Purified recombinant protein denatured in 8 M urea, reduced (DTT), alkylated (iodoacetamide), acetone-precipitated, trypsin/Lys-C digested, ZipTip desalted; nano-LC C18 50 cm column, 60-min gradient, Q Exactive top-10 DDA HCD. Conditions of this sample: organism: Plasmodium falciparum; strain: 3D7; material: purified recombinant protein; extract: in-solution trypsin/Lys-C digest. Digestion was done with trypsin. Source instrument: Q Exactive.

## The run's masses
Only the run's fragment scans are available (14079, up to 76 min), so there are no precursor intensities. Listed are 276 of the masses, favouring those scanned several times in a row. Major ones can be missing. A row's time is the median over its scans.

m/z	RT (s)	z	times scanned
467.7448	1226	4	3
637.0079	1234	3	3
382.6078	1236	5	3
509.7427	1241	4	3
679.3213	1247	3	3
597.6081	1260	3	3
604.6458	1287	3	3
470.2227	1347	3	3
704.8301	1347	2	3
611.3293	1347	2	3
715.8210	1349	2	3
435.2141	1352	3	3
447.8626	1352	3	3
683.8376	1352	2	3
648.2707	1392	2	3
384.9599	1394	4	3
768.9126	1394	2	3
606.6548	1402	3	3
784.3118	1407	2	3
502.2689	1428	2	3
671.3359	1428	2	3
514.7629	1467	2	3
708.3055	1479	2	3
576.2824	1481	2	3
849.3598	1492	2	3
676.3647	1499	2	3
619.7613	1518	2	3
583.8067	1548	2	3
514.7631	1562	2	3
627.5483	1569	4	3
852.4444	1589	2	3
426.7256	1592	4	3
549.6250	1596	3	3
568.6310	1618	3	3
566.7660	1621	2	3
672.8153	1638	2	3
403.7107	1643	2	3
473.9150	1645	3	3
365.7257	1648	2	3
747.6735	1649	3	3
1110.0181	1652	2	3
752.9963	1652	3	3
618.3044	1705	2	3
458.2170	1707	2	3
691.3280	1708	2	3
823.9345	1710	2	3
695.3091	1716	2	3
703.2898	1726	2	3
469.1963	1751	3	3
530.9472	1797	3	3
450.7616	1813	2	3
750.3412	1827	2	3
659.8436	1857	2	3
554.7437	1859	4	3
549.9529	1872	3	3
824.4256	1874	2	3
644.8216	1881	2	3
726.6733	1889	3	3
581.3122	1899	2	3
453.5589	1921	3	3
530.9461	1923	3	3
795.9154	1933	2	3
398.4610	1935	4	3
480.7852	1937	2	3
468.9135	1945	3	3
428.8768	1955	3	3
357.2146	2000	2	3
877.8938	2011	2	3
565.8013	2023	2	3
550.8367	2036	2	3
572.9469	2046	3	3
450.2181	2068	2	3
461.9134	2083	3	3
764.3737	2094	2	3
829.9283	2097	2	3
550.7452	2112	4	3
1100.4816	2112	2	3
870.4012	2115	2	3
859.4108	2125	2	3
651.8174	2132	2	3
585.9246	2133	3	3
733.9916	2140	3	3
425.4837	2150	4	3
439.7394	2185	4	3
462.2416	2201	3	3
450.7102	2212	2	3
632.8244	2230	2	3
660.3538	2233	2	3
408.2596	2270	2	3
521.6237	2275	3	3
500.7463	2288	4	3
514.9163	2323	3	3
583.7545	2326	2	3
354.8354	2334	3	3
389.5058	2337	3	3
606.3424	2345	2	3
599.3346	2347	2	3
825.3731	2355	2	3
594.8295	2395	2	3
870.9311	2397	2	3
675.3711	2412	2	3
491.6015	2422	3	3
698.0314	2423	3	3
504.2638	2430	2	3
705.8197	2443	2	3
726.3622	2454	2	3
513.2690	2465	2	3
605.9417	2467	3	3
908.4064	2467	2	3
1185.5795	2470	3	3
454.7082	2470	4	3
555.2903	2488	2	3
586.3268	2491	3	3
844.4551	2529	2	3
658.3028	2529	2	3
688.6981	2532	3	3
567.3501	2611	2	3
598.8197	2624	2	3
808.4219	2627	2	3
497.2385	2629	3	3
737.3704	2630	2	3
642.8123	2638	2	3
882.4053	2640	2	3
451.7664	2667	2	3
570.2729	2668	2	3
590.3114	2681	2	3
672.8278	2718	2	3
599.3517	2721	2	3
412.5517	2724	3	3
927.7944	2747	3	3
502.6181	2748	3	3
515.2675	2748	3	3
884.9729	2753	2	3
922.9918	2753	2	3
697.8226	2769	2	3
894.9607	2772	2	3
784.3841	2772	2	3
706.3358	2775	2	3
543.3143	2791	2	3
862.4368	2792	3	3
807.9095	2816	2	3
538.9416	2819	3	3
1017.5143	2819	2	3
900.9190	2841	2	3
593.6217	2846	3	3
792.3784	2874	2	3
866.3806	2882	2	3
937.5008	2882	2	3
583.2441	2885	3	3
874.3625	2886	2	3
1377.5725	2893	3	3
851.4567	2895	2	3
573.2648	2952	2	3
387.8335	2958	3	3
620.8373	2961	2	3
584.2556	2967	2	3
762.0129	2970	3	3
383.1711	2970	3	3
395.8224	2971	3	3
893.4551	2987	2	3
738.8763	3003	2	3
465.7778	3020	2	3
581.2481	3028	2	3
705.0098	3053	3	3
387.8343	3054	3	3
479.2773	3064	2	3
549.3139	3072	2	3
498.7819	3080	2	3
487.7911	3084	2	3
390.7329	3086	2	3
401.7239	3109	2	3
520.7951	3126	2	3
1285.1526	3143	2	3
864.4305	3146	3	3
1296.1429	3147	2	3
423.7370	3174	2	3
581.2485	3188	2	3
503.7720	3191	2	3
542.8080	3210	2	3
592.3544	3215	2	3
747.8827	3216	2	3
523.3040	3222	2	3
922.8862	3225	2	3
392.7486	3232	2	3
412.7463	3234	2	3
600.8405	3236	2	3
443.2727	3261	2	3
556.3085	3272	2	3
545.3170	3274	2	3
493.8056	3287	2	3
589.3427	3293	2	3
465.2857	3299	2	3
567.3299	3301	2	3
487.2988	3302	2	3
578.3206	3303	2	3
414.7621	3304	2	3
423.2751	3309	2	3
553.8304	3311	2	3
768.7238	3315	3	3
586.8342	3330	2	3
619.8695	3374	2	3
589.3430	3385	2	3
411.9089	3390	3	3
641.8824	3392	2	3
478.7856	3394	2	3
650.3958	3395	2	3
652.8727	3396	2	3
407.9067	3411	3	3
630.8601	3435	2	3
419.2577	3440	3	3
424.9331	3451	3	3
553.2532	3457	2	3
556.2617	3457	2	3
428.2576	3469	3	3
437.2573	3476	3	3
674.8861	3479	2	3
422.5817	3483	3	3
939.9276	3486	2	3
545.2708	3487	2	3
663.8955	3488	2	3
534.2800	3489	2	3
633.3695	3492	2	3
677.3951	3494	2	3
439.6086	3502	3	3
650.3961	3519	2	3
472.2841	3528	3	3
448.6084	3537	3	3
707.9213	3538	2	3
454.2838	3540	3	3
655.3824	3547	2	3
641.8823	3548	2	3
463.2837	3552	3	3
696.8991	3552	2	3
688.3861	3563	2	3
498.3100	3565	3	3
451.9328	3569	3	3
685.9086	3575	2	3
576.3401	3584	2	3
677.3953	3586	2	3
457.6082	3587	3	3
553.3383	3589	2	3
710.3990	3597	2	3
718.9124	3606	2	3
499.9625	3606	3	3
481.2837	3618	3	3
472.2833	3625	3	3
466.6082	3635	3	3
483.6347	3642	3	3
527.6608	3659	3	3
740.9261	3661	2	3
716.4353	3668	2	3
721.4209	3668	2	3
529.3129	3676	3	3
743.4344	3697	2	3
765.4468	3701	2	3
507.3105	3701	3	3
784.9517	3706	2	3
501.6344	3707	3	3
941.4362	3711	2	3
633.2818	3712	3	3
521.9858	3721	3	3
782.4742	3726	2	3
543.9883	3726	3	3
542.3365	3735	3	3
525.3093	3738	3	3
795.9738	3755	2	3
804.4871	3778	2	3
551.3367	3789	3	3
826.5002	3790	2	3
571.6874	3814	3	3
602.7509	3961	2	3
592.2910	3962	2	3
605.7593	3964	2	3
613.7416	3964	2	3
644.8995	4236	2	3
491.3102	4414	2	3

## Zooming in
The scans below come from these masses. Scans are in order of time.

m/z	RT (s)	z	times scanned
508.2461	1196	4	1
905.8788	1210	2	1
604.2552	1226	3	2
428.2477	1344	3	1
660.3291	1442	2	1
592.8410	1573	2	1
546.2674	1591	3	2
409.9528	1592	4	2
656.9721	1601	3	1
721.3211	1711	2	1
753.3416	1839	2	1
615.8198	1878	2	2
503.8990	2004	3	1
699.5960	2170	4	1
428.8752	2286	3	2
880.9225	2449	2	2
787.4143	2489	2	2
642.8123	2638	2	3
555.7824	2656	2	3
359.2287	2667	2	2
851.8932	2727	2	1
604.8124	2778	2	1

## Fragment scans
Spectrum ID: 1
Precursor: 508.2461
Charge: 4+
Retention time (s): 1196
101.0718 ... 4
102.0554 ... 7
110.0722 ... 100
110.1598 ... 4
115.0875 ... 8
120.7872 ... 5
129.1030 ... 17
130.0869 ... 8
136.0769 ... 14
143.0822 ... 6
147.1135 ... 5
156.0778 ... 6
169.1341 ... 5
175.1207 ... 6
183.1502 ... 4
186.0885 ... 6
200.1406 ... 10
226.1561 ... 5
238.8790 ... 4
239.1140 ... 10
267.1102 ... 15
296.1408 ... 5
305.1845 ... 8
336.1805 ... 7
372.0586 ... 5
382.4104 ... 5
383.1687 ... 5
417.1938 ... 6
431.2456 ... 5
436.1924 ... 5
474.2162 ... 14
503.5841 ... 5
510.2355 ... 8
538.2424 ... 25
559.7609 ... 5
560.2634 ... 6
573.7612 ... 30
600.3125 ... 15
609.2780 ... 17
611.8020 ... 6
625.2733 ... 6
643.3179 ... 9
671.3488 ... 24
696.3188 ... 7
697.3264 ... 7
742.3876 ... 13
Marked peaks: E immonium at 102.0554, H immonium at 110.0722, internal AA-CO at 115.0875, y1-H2O at 129.1030, y1-NH3 at 130.0869, internal AA at 143.0822, y1 at 147.1135, internal NA at 186.0885, y2-H2O at 200.1406, a2 at 239.1140, b2 at 267.1102, y3 at 305.1845, y7 2+ at 336.1805, internal GTHS at 383.1687, b7 2+ at 417.1938, b8 2+ at 474.2162, b10 2+ at 538.2424, b11 2+ at 573.7612, y6 at 600.3125, b12 2+ at 609.2780, b5 at 625.2733, y7 at 671.3488, b6 at 696.3188, y8 at 742.3876
Sequences that fit:
* HELNMAHNAGAAAAAGTHSAK - 0.99

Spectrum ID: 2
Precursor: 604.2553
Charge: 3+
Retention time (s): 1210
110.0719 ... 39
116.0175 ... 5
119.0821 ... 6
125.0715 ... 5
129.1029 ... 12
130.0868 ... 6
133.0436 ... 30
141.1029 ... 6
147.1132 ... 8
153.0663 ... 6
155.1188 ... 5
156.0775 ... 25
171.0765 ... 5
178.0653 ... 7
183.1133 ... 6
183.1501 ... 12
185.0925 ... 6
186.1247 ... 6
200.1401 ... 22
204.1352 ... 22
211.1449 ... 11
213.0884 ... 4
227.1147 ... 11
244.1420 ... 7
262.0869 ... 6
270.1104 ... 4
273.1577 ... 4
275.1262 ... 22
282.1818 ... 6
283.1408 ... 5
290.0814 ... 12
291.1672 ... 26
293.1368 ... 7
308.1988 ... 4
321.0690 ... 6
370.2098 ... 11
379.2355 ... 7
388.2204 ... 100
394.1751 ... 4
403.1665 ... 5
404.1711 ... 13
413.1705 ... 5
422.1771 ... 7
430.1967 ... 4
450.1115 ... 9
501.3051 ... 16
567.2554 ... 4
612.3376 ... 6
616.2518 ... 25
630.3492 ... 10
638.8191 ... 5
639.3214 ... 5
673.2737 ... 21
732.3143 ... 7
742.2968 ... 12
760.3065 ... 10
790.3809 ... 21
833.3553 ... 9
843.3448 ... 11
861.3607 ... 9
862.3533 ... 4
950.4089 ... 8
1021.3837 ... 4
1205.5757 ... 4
Marked peaks: y1-H2O at 129.1029, y1-NH3 at 130.0868, C(cam) immonium at 133.0436, y1 at 147.1132, internal LP-CO at 183.1501, internal PS at 185.0925, y2-H2O at 186.1247, y2 at 204.1352, internal LP at 211.1449, internal PD at 213.0884, b2-NH3 at 227.1147, b2 at 244.1420, internal TC(+57.02) at 262.0869, internal PDG at 270.1104, y3-H2O at 273.1577, internal C(+57.02)E at 290.0814, y3 at 291.1672, internal C(+57.02)C(+57.02) at 321.0690, y4-H2O at 370.2098, y4 at 388.2204, internal C(+57.02)EL at 403.1665, b3 at 404.1711, b8-H2O 2+ at 422.1771, internal C(+57.02)C(+57.02)E at 450.1115, y5 at 501.3051, y6-H2O at 612.3376, b5 at 616.2518, y6 at 630.3492, b6 at 673.2737, a7 at 732.3143, b7-H2O at 742.2968, b7 at 760.3065, y7 at 790.3809, a8 at 833.3553, b8-H2O at 843.3448, b8 at 861.3607, y8 at 950.4089, b9 at 1021.3837
Sequences that fit:
* SRC(+57.02)PDGSTC(+57.02)C(+57.02)ELPSGK - 0.99

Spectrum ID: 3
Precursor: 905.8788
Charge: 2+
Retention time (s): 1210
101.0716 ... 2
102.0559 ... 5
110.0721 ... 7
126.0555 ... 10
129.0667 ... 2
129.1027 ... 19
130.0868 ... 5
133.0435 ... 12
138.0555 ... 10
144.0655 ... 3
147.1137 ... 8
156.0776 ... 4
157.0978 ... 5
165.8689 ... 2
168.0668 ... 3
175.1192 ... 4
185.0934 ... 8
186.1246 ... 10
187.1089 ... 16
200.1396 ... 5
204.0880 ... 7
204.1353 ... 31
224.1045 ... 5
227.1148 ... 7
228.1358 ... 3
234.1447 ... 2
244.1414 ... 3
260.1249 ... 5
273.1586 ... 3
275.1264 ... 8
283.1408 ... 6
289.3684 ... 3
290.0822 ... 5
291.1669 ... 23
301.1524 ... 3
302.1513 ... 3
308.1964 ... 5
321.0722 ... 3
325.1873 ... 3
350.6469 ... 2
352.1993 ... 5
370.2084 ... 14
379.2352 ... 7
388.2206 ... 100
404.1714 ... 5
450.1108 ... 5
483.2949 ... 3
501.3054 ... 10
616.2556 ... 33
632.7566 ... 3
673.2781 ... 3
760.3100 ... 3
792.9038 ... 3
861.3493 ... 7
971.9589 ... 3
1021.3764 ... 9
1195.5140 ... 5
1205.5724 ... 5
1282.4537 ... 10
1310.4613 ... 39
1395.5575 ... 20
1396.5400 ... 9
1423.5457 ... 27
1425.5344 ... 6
The same neutral mass as scan 2, in a different charge state and at about the same time. Recurring here: that scan's b7, b8, b9, y1, y2, y3, y4 and y5.
Marked peaks: E immonium at 102.0559, y1-H2O at 129.1027, y1-NH3 at 130.0868, C(cam) immonium at 133.0435, y1 at 147.1137, internal PS-CO at 157.0978, internal PS at 185.0934, y2-H2O at 186.1246, y2-NH3 at 187.1089, y2 at 204.1353, b2-NH3 at 227.1148, b2 at 244.1414, y3-H2O at 273.1586, internal C(+57.02)E at 290.0822, y3 at 291.1669, internal C(+57.02)C(+57.02) at 321.0722, y4-H2O at 370.2084, y4 at 388.2206, b3 at 404.1714, internal C(+57.02)C(+57.02)E at 450.1108, y5-H2O at 483.2949, y5 at 501.3054, b5 at 616.2556, b6 at 673.2781, b7 at 760.3100, b8 at 861.3493, b9 at 1021.3764, y11 at 1195.5140, b11 at 1310.4613, a12 at 1395.5575, b12 at 1423.5457
Sequences that fit:
* SRC(+57.02)PDGSTC(+57.02)C(+57.02)ELPSGK - 0.99

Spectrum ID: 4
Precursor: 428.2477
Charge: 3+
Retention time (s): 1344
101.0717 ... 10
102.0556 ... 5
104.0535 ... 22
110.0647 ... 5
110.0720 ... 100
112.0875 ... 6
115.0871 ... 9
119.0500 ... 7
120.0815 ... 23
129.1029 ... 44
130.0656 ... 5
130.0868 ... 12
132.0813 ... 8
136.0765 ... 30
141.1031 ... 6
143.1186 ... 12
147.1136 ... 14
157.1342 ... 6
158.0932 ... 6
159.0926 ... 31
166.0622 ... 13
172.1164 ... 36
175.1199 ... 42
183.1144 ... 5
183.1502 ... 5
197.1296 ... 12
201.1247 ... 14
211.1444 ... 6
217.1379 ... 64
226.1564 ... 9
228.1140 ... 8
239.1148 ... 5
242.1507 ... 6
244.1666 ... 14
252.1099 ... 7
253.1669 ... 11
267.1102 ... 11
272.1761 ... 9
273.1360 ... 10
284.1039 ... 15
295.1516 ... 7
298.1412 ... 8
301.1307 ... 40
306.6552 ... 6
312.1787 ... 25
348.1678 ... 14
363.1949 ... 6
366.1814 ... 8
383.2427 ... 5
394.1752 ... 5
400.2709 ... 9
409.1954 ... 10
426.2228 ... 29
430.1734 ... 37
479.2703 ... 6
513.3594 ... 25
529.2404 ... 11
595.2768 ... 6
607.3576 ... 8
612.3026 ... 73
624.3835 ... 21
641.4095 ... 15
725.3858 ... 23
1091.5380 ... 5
Marked peaks: Q immonium at 101.0717, E immonium at 102.0556, H immonium at 110.0720, R-NH3 immonium at 112.0875, y1-H2O at 129.1029, y1-NH3 at 130.0868, Y immonium at 136.0765, y1 at 147.1136, y2-H2O at 226.1564, y2 at 244.1666, a2 at 273.1360, b2 at 301.1307, internal HEV-H2O at 348.1678, internal HEV at 366.1814, y3-NH3 at 383.2427, y3 at 400.2709, b3 at 430.1734, y4 at 513.3594, b4 at 529.2404, y5-NH3 at 624.3835, y5 at 641.4095
Sequences that fit:
* YHEVLQLRPK - 0.99

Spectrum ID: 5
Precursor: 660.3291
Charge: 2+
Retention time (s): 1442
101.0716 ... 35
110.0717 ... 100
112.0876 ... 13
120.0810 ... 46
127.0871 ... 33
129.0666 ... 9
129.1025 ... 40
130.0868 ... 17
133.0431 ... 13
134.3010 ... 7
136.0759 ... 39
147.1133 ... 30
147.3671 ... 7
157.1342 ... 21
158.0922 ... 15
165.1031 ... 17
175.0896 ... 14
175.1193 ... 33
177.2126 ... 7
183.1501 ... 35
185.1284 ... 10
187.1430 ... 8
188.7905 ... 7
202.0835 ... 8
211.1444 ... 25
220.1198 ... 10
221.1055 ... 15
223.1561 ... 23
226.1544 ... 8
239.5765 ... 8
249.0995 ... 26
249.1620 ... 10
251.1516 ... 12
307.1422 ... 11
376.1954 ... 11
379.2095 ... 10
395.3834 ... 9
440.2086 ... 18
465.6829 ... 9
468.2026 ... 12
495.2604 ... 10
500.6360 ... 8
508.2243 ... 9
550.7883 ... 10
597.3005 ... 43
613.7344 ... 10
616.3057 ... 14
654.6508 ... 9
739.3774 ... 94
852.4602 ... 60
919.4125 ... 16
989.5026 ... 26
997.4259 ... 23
Marked peaks: Q immonium at 101.0716, H immonium at 110.0717, R-NH3 immonium at 112.0876, Y immonium at 136.0759, y1-NH3 at 158.0922, a2 at 175.0896, y1 at 175.1193, y3 at 376.1954, internal QHI at 379.2095, a4 at 440.2086, b4 at 468.2026, y8 2+ at 495.2604, y10-NH3 2+ at 616.3057, y6 at 739.3774, y7 at 852.4602
Sequences that fit:
* AMQHISYLNSR - 0.99

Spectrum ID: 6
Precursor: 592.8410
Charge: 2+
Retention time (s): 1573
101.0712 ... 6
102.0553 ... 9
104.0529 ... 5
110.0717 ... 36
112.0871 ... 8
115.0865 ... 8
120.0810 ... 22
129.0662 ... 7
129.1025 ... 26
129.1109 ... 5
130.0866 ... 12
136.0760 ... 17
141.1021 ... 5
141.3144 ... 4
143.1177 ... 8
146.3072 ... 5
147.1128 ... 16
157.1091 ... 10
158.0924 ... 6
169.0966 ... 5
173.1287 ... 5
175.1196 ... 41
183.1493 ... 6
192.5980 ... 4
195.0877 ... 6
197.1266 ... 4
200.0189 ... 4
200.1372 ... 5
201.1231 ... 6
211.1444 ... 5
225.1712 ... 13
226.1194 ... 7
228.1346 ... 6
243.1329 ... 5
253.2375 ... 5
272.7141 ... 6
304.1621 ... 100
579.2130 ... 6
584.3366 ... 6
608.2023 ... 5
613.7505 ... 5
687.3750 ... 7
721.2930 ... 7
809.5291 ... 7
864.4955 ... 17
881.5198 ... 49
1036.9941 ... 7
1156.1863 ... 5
Marked peaks: a1 at 101.0712, E immonium at 102.0553, R-NH3 immonium at 112.0871, y1-H2O at 157.1091, y1-NH3 at 158.0924, y1 at 175.1196, a2 at 200.1372, b2 at 228.1346, y2 at 304.1621, precursor-NH3 2+ at 584.3366, b8-NH3 at 864.4955, b8 at 881.5198
Sequences that fit:
* QVVKQGLQER - 0.45
* other - 0.55

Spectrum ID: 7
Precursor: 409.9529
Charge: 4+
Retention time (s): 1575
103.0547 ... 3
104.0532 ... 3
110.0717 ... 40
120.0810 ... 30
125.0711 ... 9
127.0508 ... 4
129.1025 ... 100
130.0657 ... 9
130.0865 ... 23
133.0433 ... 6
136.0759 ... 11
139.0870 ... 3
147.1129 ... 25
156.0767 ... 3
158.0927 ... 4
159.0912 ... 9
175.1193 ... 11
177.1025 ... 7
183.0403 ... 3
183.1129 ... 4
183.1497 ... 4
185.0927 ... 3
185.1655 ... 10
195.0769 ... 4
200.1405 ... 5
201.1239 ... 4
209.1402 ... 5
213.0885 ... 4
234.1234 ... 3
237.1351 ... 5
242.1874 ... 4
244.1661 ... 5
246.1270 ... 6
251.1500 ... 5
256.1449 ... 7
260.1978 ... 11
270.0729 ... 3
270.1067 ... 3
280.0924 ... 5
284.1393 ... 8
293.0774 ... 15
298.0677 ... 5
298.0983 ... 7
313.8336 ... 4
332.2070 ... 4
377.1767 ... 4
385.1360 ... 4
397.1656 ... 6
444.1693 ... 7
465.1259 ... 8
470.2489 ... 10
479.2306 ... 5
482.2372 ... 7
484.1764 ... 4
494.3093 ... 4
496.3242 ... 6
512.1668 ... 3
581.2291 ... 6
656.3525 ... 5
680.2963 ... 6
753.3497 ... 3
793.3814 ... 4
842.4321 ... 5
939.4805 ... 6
Marked peaks: H immonium at 110.0717, y1-H2O at 129.1025, y1-NH3 at 130.0865, C(cam) immonium at 133.0433, y1 at 147.1129, W immonium at 159.0912, b2-NH3 at 195.0769, y2-H2O at 242.1874, y2 at 260.1978, internal PDG at 270.1067, y7 3+ at 313.8336, internal PDGD at 385.1360, internal C(+57.02)HV at 397.1656, internal PWC(+57.02) at 444.1693, y7 2+ at 470.2489, internal WC(+57.02)H at 484.1764, y4 at 496.3242, internal PWC(+57.02)H at 581.2291, y5 at 656.3525, b7-H2O at 680.2963, internal PWC(+57.02)HVL at 793.3814, y6 at 842.4321, y7 at 939.4805
Sequences that fit:
* NPDGDAKPWC(+57.02)HVLK - 0.90

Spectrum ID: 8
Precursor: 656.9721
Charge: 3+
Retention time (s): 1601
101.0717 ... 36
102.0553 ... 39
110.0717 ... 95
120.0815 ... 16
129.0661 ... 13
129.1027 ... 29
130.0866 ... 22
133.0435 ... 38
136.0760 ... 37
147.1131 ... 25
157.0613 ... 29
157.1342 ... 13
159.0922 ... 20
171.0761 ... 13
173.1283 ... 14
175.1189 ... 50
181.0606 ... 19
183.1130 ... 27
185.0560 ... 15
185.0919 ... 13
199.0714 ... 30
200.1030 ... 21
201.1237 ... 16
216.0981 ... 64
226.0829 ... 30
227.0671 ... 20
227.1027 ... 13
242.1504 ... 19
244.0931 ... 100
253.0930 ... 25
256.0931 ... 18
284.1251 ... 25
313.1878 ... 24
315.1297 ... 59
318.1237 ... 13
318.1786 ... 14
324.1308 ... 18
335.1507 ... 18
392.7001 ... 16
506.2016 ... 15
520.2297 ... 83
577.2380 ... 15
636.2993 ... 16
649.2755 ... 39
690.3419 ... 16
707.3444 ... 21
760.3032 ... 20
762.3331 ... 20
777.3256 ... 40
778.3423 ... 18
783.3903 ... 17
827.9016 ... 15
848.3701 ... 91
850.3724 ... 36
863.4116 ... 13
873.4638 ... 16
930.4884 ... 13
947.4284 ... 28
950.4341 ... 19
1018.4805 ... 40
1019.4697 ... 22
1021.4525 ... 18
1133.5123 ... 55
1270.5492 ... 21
Marked peaks: none made
Sequences that fit: no peptide assigned

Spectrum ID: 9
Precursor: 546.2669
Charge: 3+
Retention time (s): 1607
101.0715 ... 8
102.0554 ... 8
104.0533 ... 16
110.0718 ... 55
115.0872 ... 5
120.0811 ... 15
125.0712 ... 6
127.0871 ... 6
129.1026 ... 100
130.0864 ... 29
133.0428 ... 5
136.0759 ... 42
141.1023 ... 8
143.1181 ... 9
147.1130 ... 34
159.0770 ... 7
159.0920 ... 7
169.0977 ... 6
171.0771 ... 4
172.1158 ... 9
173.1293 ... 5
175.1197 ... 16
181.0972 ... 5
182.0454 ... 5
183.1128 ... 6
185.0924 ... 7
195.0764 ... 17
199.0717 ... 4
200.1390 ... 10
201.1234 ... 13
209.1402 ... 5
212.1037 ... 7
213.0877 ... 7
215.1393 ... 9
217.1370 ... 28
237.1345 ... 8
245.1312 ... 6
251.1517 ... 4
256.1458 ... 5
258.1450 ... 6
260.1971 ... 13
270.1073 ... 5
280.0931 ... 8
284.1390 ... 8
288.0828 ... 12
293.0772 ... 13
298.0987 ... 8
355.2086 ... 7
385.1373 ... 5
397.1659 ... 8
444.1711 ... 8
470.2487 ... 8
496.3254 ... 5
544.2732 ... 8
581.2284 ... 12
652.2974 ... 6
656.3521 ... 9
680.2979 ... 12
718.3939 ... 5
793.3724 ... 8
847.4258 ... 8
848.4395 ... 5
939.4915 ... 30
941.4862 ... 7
The same neutral mass as scan 7, in a different charge state. Recurring here: that scan's y1, y2, y4, y5, y7 and y7 2+.
Marked peaks: H immonium at 110.0718, y1-H2O at 129.1026, y1-NH3 at 130.0864, C(cam) immonium at 133.0428, y1 at 147.1130, W immonium at 159.0920, b2-NH3 at 195.0764, b2 at 212.1037, y2 at 260.1971, internal PDG at 270.1073, internal DGD at 288.0828, internal PDGD at 385.1373, internal C(+57.02)HV at 397.1659, internal PWC(+57.02) at 444.1711, y7 2+ at 470.2487, y4 at 496.3254, internal PWC(+57.02)H at 581.2284, y5 at 656.3521, b7-H2O at 680.2979, y7 at 939.4915
Sequences that fit:
* NPDGDAKPWC(+57.02)HVLK - 0.90

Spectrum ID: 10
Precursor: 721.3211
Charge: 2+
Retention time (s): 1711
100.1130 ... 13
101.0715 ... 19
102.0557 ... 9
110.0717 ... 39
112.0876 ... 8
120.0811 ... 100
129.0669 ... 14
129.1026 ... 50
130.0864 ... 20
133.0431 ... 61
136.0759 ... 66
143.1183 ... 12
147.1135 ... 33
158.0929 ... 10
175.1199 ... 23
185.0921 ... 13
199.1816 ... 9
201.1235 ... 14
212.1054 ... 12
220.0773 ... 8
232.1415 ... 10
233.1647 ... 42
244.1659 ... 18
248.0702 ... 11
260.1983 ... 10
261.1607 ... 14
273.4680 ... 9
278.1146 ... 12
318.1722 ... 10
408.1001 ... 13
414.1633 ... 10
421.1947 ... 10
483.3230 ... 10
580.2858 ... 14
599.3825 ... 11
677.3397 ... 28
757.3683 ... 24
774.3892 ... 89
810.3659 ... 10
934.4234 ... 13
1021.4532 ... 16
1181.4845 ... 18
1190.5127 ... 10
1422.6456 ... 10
Marked peaks: Q immonium at 101.0715, R-NH3 immonium at 112.0876, F immonium at 120.0811, C(cam) immonium at 133.0431, Y immonium at 136.0759, y1-NH3 at 158.0929, y1 at 175.1199, internal C(+57.02)S-CO at 220.0773, y2 at 232.1415, a2 at 233.1647, internal C(+57.02)S at 248.0702, b2 at 261.1607, internal C(+57.02)SC(+57.02) at 408.1001, b3 at 421.1947, y5 at 580.2858, y6 at 677.3397, y7-NH3 at 757.3683, y7 at 774.3892, y8 at 934.4234, y9 at 1021.4532, y10 at 1181.4845
Sequences that fit:
* FLC(+57.02)SC(+57.02)PPGYQGR - 0.99

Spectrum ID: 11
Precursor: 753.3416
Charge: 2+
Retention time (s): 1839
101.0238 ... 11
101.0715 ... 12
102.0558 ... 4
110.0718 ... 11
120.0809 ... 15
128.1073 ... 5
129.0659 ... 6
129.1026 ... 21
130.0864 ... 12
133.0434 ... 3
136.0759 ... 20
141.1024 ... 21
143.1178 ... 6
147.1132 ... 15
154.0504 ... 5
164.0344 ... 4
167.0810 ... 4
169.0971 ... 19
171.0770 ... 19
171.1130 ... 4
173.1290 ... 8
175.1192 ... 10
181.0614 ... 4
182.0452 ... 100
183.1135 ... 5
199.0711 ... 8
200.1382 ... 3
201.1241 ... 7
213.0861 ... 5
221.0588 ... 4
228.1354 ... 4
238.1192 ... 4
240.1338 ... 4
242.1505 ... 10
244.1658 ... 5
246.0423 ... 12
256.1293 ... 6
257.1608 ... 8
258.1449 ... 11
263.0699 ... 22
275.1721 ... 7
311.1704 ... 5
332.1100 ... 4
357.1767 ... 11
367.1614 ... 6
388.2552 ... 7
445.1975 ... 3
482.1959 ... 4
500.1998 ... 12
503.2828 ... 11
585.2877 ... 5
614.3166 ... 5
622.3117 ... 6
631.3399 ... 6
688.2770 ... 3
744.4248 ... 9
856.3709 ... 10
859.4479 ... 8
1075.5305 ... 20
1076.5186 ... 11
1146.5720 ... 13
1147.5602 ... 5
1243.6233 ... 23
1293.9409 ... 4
Marked peaks: Q immonium at 101.0715, E immonium at 102.0558, y1-H2O at 129.1026, y1-NH3 at 130.0864, y1 at 147.1132, b2-CH4SO at 199.0711, internal PAS-H2O at 238.1192, internal PAS at 256.1293, y2-H2O at 257.1608, y2-NH3 at 258.1449, b2 at 263.0699, y2 at 275.1721, internal SED at 332.1100, internal DLQ at 357.1767, b4-CH4SO at 367.1614, y3 at 388.2552, internal PASED at 500.1998, y4 at 503.2828, y5-NH3 at 614.3166, y11 2+ at 622.3117, y5 at 631.3399, y6 at 744.4248, y7 at 859.4479, y9 at 1075.5305, y10 at 1146.5720, y11 at 1243.6233
Sequences that fit:
* DM(+15.99)PASEDLQDLQK - 0.99

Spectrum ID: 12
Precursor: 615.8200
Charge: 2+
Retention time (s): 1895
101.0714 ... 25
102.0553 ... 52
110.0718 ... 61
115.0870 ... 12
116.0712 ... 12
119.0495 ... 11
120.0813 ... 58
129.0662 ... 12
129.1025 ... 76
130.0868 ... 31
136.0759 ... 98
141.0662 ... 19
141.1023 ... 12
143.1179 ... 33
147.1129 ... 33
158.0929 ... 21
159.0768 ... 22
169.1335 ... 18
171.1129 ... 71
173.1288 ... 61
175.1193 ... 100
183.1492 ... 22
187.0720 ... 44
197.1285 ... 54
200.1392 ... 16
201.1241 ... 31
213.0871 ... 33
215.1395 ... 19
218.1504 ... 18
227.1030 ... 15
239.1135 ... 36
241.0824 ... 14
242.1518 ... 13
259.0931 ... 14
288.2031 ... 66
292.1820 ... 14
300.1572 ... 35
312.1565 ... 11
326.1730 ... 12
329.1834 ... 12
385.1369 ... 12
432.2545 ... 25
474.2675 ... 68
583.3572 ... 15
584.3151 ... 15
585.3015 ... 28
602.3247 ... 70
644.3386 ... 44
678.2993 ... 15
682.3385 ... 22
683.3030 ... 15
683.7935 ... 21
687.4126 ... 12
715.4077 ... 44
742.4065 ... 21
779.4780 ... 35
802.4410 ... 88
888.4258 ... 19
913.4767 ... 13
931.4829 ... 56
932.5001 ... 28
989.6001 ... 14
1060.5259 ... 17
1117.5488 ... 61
Marked peaks: E immonium at 102.0553, y1-H2O at 129.1025, y1-NH3 at 130.0868, y1 at 147.1129, a2 at 159.0768, b2 at 187.0720, b3 at 300.1572, y6 at 715.4077, y7 at 802.4410, y8-H2O at 913.4767, y8 at 931.4829
Sequences that fit:
* ADLESPSRIDK - 0.85
* IDAEEKQELR - 0.10
Another sequence also explains some of the peaks.

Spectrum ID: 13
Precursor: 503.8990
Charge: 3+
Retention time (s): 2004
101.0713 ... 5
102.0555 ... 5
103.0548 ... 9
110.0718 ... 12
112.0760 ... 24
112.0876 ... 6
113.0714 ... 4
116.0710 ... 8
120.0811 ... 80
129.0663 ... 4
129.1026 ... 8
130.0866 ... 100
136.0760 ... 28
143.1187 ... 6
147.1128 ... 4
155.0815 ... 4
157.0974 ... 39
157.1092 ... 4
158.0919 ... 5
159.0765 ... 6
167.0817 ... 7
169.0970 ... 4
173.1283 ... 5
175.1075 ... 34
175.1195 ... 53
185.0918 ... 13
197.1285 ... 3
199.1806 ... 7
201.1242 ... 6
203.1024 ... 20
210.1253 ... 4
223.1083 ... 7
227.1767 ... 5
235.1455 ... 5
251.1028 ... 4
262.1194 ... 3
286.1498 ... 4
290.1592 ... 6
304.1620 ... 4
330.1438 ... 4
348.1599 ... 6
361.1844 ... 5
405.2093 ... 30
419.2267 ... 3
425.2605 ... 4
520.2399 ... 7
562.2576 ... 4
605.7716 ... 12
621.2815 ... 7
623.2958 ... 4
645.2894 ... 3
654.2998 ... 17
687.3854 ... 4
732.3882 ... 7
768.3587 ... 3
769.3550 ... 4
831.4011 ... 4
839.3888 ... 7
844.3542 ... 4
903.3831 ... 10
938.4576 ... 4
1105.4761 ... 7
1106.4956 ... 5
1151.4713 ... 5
Marked peaks: none made
Sequences that fit: unidentified

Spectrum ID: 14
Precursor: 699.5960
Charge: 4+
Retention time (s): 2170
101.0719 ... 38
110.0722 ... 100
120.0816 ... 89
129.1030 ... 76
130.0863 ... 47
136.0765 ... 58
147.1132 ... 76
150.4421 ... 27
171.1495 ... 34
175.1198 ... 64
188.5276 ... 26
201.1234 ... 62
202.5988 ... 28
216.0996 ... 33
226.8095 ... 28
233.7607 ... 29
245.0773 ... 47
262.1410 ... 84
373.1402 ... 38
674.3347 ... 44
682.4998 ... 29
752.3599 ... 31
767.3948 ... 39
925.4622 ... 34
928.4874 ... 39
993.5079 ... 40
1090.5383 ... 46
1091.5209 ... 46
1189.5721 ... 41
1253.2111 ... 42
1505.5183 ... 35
Marked peaks: none made
Sequences that fit: unidentified

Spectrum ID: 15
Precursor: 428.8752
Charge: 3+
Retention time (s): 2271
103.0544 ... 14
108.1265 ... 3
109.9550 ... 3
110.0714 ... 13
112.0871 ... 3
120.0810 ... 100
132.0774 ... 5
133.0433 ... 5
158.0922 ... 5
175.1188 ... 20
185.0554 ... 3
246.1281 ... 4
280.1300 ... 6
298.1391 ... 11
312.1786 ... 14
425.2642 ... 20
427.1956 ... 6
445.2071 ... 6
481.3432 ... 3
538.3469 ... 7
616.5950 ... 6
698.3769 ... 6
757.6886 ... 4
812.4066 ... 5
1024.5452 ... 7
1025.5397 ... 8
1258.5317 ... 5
Marked peaks: H immonium at 110.0714, R-NH3 immonium at 112.0871, C(cam) immonium at 133.0433, y1-NH3 at 158.0922, y1 at 175.1188, y2 at 312.1786, y3 at 425.2642, y4 at 538.3469, y5 at 698.3769
Sequences that fit:
* DPTC(+57.02)LC(+57.02)LLHR - 0.90

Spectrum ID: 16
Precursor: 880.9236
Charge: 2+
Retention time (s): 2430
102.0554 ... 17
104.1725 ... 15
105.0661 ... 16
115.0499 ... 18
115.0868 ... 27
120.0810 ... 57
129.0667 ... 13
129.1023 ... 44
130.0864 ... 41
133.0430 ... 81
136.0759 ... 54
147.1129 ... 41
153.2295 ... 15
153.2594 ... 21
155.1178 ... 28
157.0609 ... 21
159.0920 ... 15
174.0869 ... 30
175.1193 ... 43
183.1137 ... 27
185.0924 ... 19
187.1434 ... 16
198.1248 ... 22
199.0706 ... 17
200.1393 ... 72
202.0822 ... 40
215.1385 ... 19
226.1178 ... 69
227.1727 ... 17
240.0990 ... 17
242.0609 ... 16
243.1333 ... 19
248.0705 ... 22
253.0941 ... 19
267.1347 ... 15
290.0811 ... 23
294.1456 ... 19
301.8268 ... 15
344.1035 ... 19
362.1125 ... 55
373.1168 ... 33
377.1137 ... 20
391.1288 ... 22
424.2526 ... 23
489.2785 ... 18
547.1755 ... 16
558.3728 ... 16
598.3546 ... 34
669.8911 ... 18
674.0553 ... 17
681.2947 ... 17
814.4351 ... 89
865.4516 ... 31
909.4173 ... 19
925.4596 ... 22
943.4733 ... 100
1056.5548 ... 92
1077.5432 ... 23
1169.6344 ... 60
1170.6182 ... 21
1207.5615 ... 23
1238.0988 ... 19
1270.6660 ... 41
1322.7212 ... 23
Marked peaks: E immonium at 102.0554, F immonium at 120.0810, y1-H2O at 129.1023, y1-NH3 at 130.0864, a1 at 133.0430, y1 at 147.1129, b2 at 248.0705, b3 at 377.1137, y6 at 814.4351, y7-H2O at 925.4596, y7 at 943.4733, y8 at 1056.5548, y9 at 1169.6344
Sequences that fit:
* C(+57.02)SEQSLIEFFNKMK - 0.99

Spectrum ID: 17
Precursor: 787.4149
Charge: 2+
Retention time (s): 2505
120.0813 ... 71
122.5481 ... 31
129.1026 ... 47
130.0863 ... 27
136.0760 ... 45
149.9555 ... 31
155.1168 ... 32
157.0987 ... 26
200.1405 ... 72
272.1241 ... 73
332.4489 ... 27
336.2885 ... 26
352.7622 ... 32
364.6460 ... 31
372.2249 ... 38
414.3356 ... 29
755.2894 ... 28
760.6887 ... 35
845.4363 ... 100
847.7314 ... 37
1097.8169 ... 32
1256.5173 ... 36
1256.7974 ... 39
Marked peaks: y1-H2O at 129.1026, y1-NH3 at 130.0863, y3 at 372.2249, y8 at 845.4363
Sequences that fit:
* KNGSTAVAESVASPQK - 0.60
* other - 0.40

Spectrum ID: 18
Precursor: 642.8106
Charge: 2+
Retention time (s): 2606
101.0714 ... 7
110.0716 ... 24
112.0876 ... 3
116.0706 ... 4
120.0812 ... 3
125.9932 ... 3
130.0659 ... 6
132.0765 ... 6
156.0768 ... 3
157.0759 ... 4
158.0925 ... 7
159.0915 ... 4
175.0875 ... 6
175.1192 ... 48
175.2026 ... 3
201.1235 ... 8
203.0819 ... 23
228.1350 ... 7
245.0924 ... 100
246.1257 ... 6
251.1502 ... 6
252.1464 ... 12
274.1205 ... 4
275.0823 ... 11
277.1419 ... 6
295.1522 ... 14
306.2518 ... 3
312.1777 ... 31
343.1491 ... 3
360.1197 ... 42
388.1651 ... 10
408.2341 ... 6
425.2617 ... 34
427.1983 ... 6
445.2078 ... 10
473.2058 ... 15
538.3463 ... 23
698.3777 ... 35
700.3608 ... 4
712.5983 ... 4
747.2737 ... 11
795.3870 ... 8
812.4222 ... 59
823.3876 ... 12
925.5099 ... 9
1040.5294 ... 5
Same neutral mass as scan 15, in a different charge state, but 6 min later. Recurring here: that scan's y1, y2, y3, y4 and y5.
Marked peaks: H immonium at 110.0716, R-NH3 immonium at 112.0876, y1-NH3 at 158.0925, y1 at 175.1192, y2-NH3 at 295.1522, y2 at 312.1777, y3-NH3 at 408.2341, y3 at 425.2617, y4 at 538.3463, y5 at 698.3777, b6 at 747.2737
Sequences that fit:
* DPTC(+57.02)LC(+57.02)LLHR - 0.98

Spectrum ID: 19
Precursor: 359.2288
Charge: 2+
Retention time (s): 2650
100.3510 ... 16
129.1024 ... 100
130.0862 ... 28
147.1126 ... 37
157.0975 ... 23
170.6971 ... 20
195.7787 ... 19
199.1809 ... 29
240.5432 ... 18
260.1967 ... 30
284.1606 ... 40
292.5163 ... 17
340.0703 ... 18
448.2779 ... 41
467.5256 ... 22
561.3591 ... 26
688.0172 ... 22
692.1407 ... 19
Marked peaks: a2 at 129.1024, y1-NH3 at 130.0862, y1 at 147.1126, b2 at 157.0975, y4 at 448.2779, y5 at 561.3591
Sequences that fit:
* VGLTLSK - 0.95

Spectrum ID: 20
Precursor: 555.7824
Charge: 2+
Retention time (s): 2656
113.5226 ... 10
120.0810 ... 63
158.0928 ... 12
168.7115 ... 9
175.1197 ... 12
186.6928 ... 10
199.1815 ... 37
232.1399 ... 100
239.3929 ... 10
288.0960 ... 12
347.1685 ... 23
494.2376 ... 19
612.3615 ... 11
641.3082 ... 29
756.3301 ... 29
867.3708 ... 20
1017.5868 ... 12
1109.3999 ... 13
Marked peaks: F immonium at 120.0810, y1-NH3 at 158.0928, y1 at 175.1197, a2 at 199.1815, y2 at 232.1399, y3 at 347.1685, y4 at 494.2376, y5 at 641.3082, y6 at 756.3301, y7-NH3 at 867.3708
Sequences that fit:
* LLQDFFDGR - 0.99

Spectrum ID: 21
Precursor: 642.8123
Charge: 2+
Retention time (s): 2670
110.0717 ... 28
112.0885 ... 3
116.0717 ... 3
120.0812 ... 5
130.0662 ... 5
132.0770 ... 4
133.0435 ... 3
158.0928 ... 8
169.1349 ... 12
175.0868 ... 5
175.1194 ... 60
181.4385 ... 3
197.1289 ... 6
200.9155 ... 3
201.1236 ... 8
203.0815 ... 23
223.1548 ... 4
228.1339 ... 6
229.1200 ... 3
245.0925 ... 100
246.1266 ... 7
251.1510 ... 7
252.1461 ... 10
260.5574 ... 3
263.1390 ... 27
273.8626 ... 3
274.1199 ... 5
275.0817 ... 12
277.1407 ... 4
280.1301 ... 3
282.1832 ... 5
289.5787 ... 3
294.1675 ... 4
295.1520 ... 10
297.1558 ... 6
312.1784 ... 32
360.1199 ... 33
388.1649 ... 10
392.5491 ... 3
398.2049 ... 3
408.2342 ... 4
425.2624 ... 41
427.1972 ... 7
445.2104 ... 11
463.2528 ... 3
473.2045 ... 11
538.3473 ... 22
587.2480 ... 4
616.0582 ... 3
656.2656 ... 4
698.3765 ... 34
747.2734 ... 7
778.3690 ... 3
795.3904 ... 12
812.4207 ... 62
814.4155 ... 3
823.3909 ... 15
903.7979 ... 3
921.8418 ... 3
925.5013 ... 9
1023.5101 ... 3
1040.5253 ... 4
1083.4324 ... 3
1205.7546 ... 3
The same precursor as scan 18. Shared peaks include scan 18's b6, y1, y2, y3, y4 and y5.
Marked peaks: H immonium at 110.0717, R-NH3 immonium at 112.0885, C(cam) immonium at 133.0435, y1-NH3 at 158.0928, y1 at 175.1194, y2-H2O at 294.1675, y2-NH3 at 295.1520, y2 at 312.1784, y3-NH3 at 408.2342, y3 at 425.2624, y4 at 538.3473, b5 at 587.2480, y5 at 698.3765, b6 at 747.2734
Sequences that fit:
* DPTC(+57.02)LC(+57.02)LLHR - 0.99

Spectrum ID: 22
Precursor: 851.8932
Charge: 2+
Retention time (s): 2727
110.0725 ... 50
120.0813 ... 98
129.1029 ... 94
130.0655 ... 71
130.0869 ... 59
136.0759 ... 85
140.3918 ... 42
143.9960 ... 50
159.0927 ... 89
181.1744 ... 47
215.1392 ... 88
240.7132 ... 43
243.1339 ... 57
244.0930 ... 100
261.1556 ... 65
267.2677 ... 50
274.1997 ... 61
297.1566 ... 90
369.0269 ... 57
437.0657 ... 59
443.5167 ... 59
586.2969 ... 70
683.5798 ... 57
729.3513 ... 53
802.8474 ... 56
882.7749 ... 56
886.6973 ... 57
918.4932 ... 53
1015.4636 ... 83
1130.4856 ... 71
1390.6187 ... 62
Marked peaks: none made
Sequences that fit: unknown

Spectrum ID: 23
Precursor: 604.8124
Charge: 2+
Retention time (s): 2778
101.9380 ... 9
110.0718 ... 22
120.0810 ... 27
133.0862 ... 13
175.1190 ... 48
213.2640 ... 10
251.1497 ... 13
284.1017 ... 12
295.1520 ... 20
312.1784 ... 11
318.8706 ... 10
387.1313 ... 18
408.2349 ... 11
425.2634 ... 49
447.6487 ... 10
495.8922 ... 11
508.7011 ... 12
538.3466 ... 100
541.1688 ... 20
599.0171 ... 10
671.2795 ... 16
Marked peaks: H immonium at 110.0718, y1 at 175.1190, internal LH at 251.1497, y2-NH3 at 295.1520, y2 at 312.1784, internal PEC(+57.02) at 387.1313, y3-NH3 at 408.2349, y3 at 425.2634, y4 at 538.3466, b6 at 671.2795
Sequences that fit:
* NPEC(+57.02)LGLLHR - 0.90

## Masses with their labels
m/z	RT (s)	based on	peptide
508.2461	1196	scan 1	HELNMAHNAGAAAAAGTHSAK
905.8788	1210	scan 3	SRC(+57.02)PDGSTC(+57.02)C(+57.02)ELPSGK
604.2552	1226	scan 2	SRC(+57.02)PDGSTC(+57.02)C(+57.02)ELPSGK
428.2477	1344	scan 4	YHEVLQLRPK
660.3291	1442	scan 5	AMQHISYLNSR
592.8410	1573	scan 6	QVVKQGLQER (only a guess)
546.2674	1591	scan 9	NPDGDAKPWC(+57.02)HVLK
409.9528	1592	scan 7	NPDGDAKPWC(+57.02)HVLK
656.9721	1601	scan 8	unassigned
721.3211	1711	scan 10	FLC(+57.02)SC(+57.02)PPGYQGR
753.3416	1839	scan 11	DM(+15.99)PASEDLQDLQK
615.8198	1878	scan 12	ADLESPSRIDK
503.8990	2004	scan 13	unassigned
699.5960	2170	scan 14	unassigned
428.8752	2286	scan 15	DPTC(+57.02)LC(+57.02)LLHR
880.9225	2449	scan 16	C(+57.02)SEQSLIEFFNKMK
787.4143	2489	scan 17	KNGSTAVAESVASPQK (uncertain)
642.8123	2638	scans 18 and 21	DPTC(+57.02)LC(+57.02)LLHR
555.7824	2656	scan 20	LLQDFFDGR
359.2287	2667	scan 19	VGLTLSK
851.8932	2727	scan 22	unassigned
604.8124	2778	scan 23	NPEC(+57.02)LGLLHR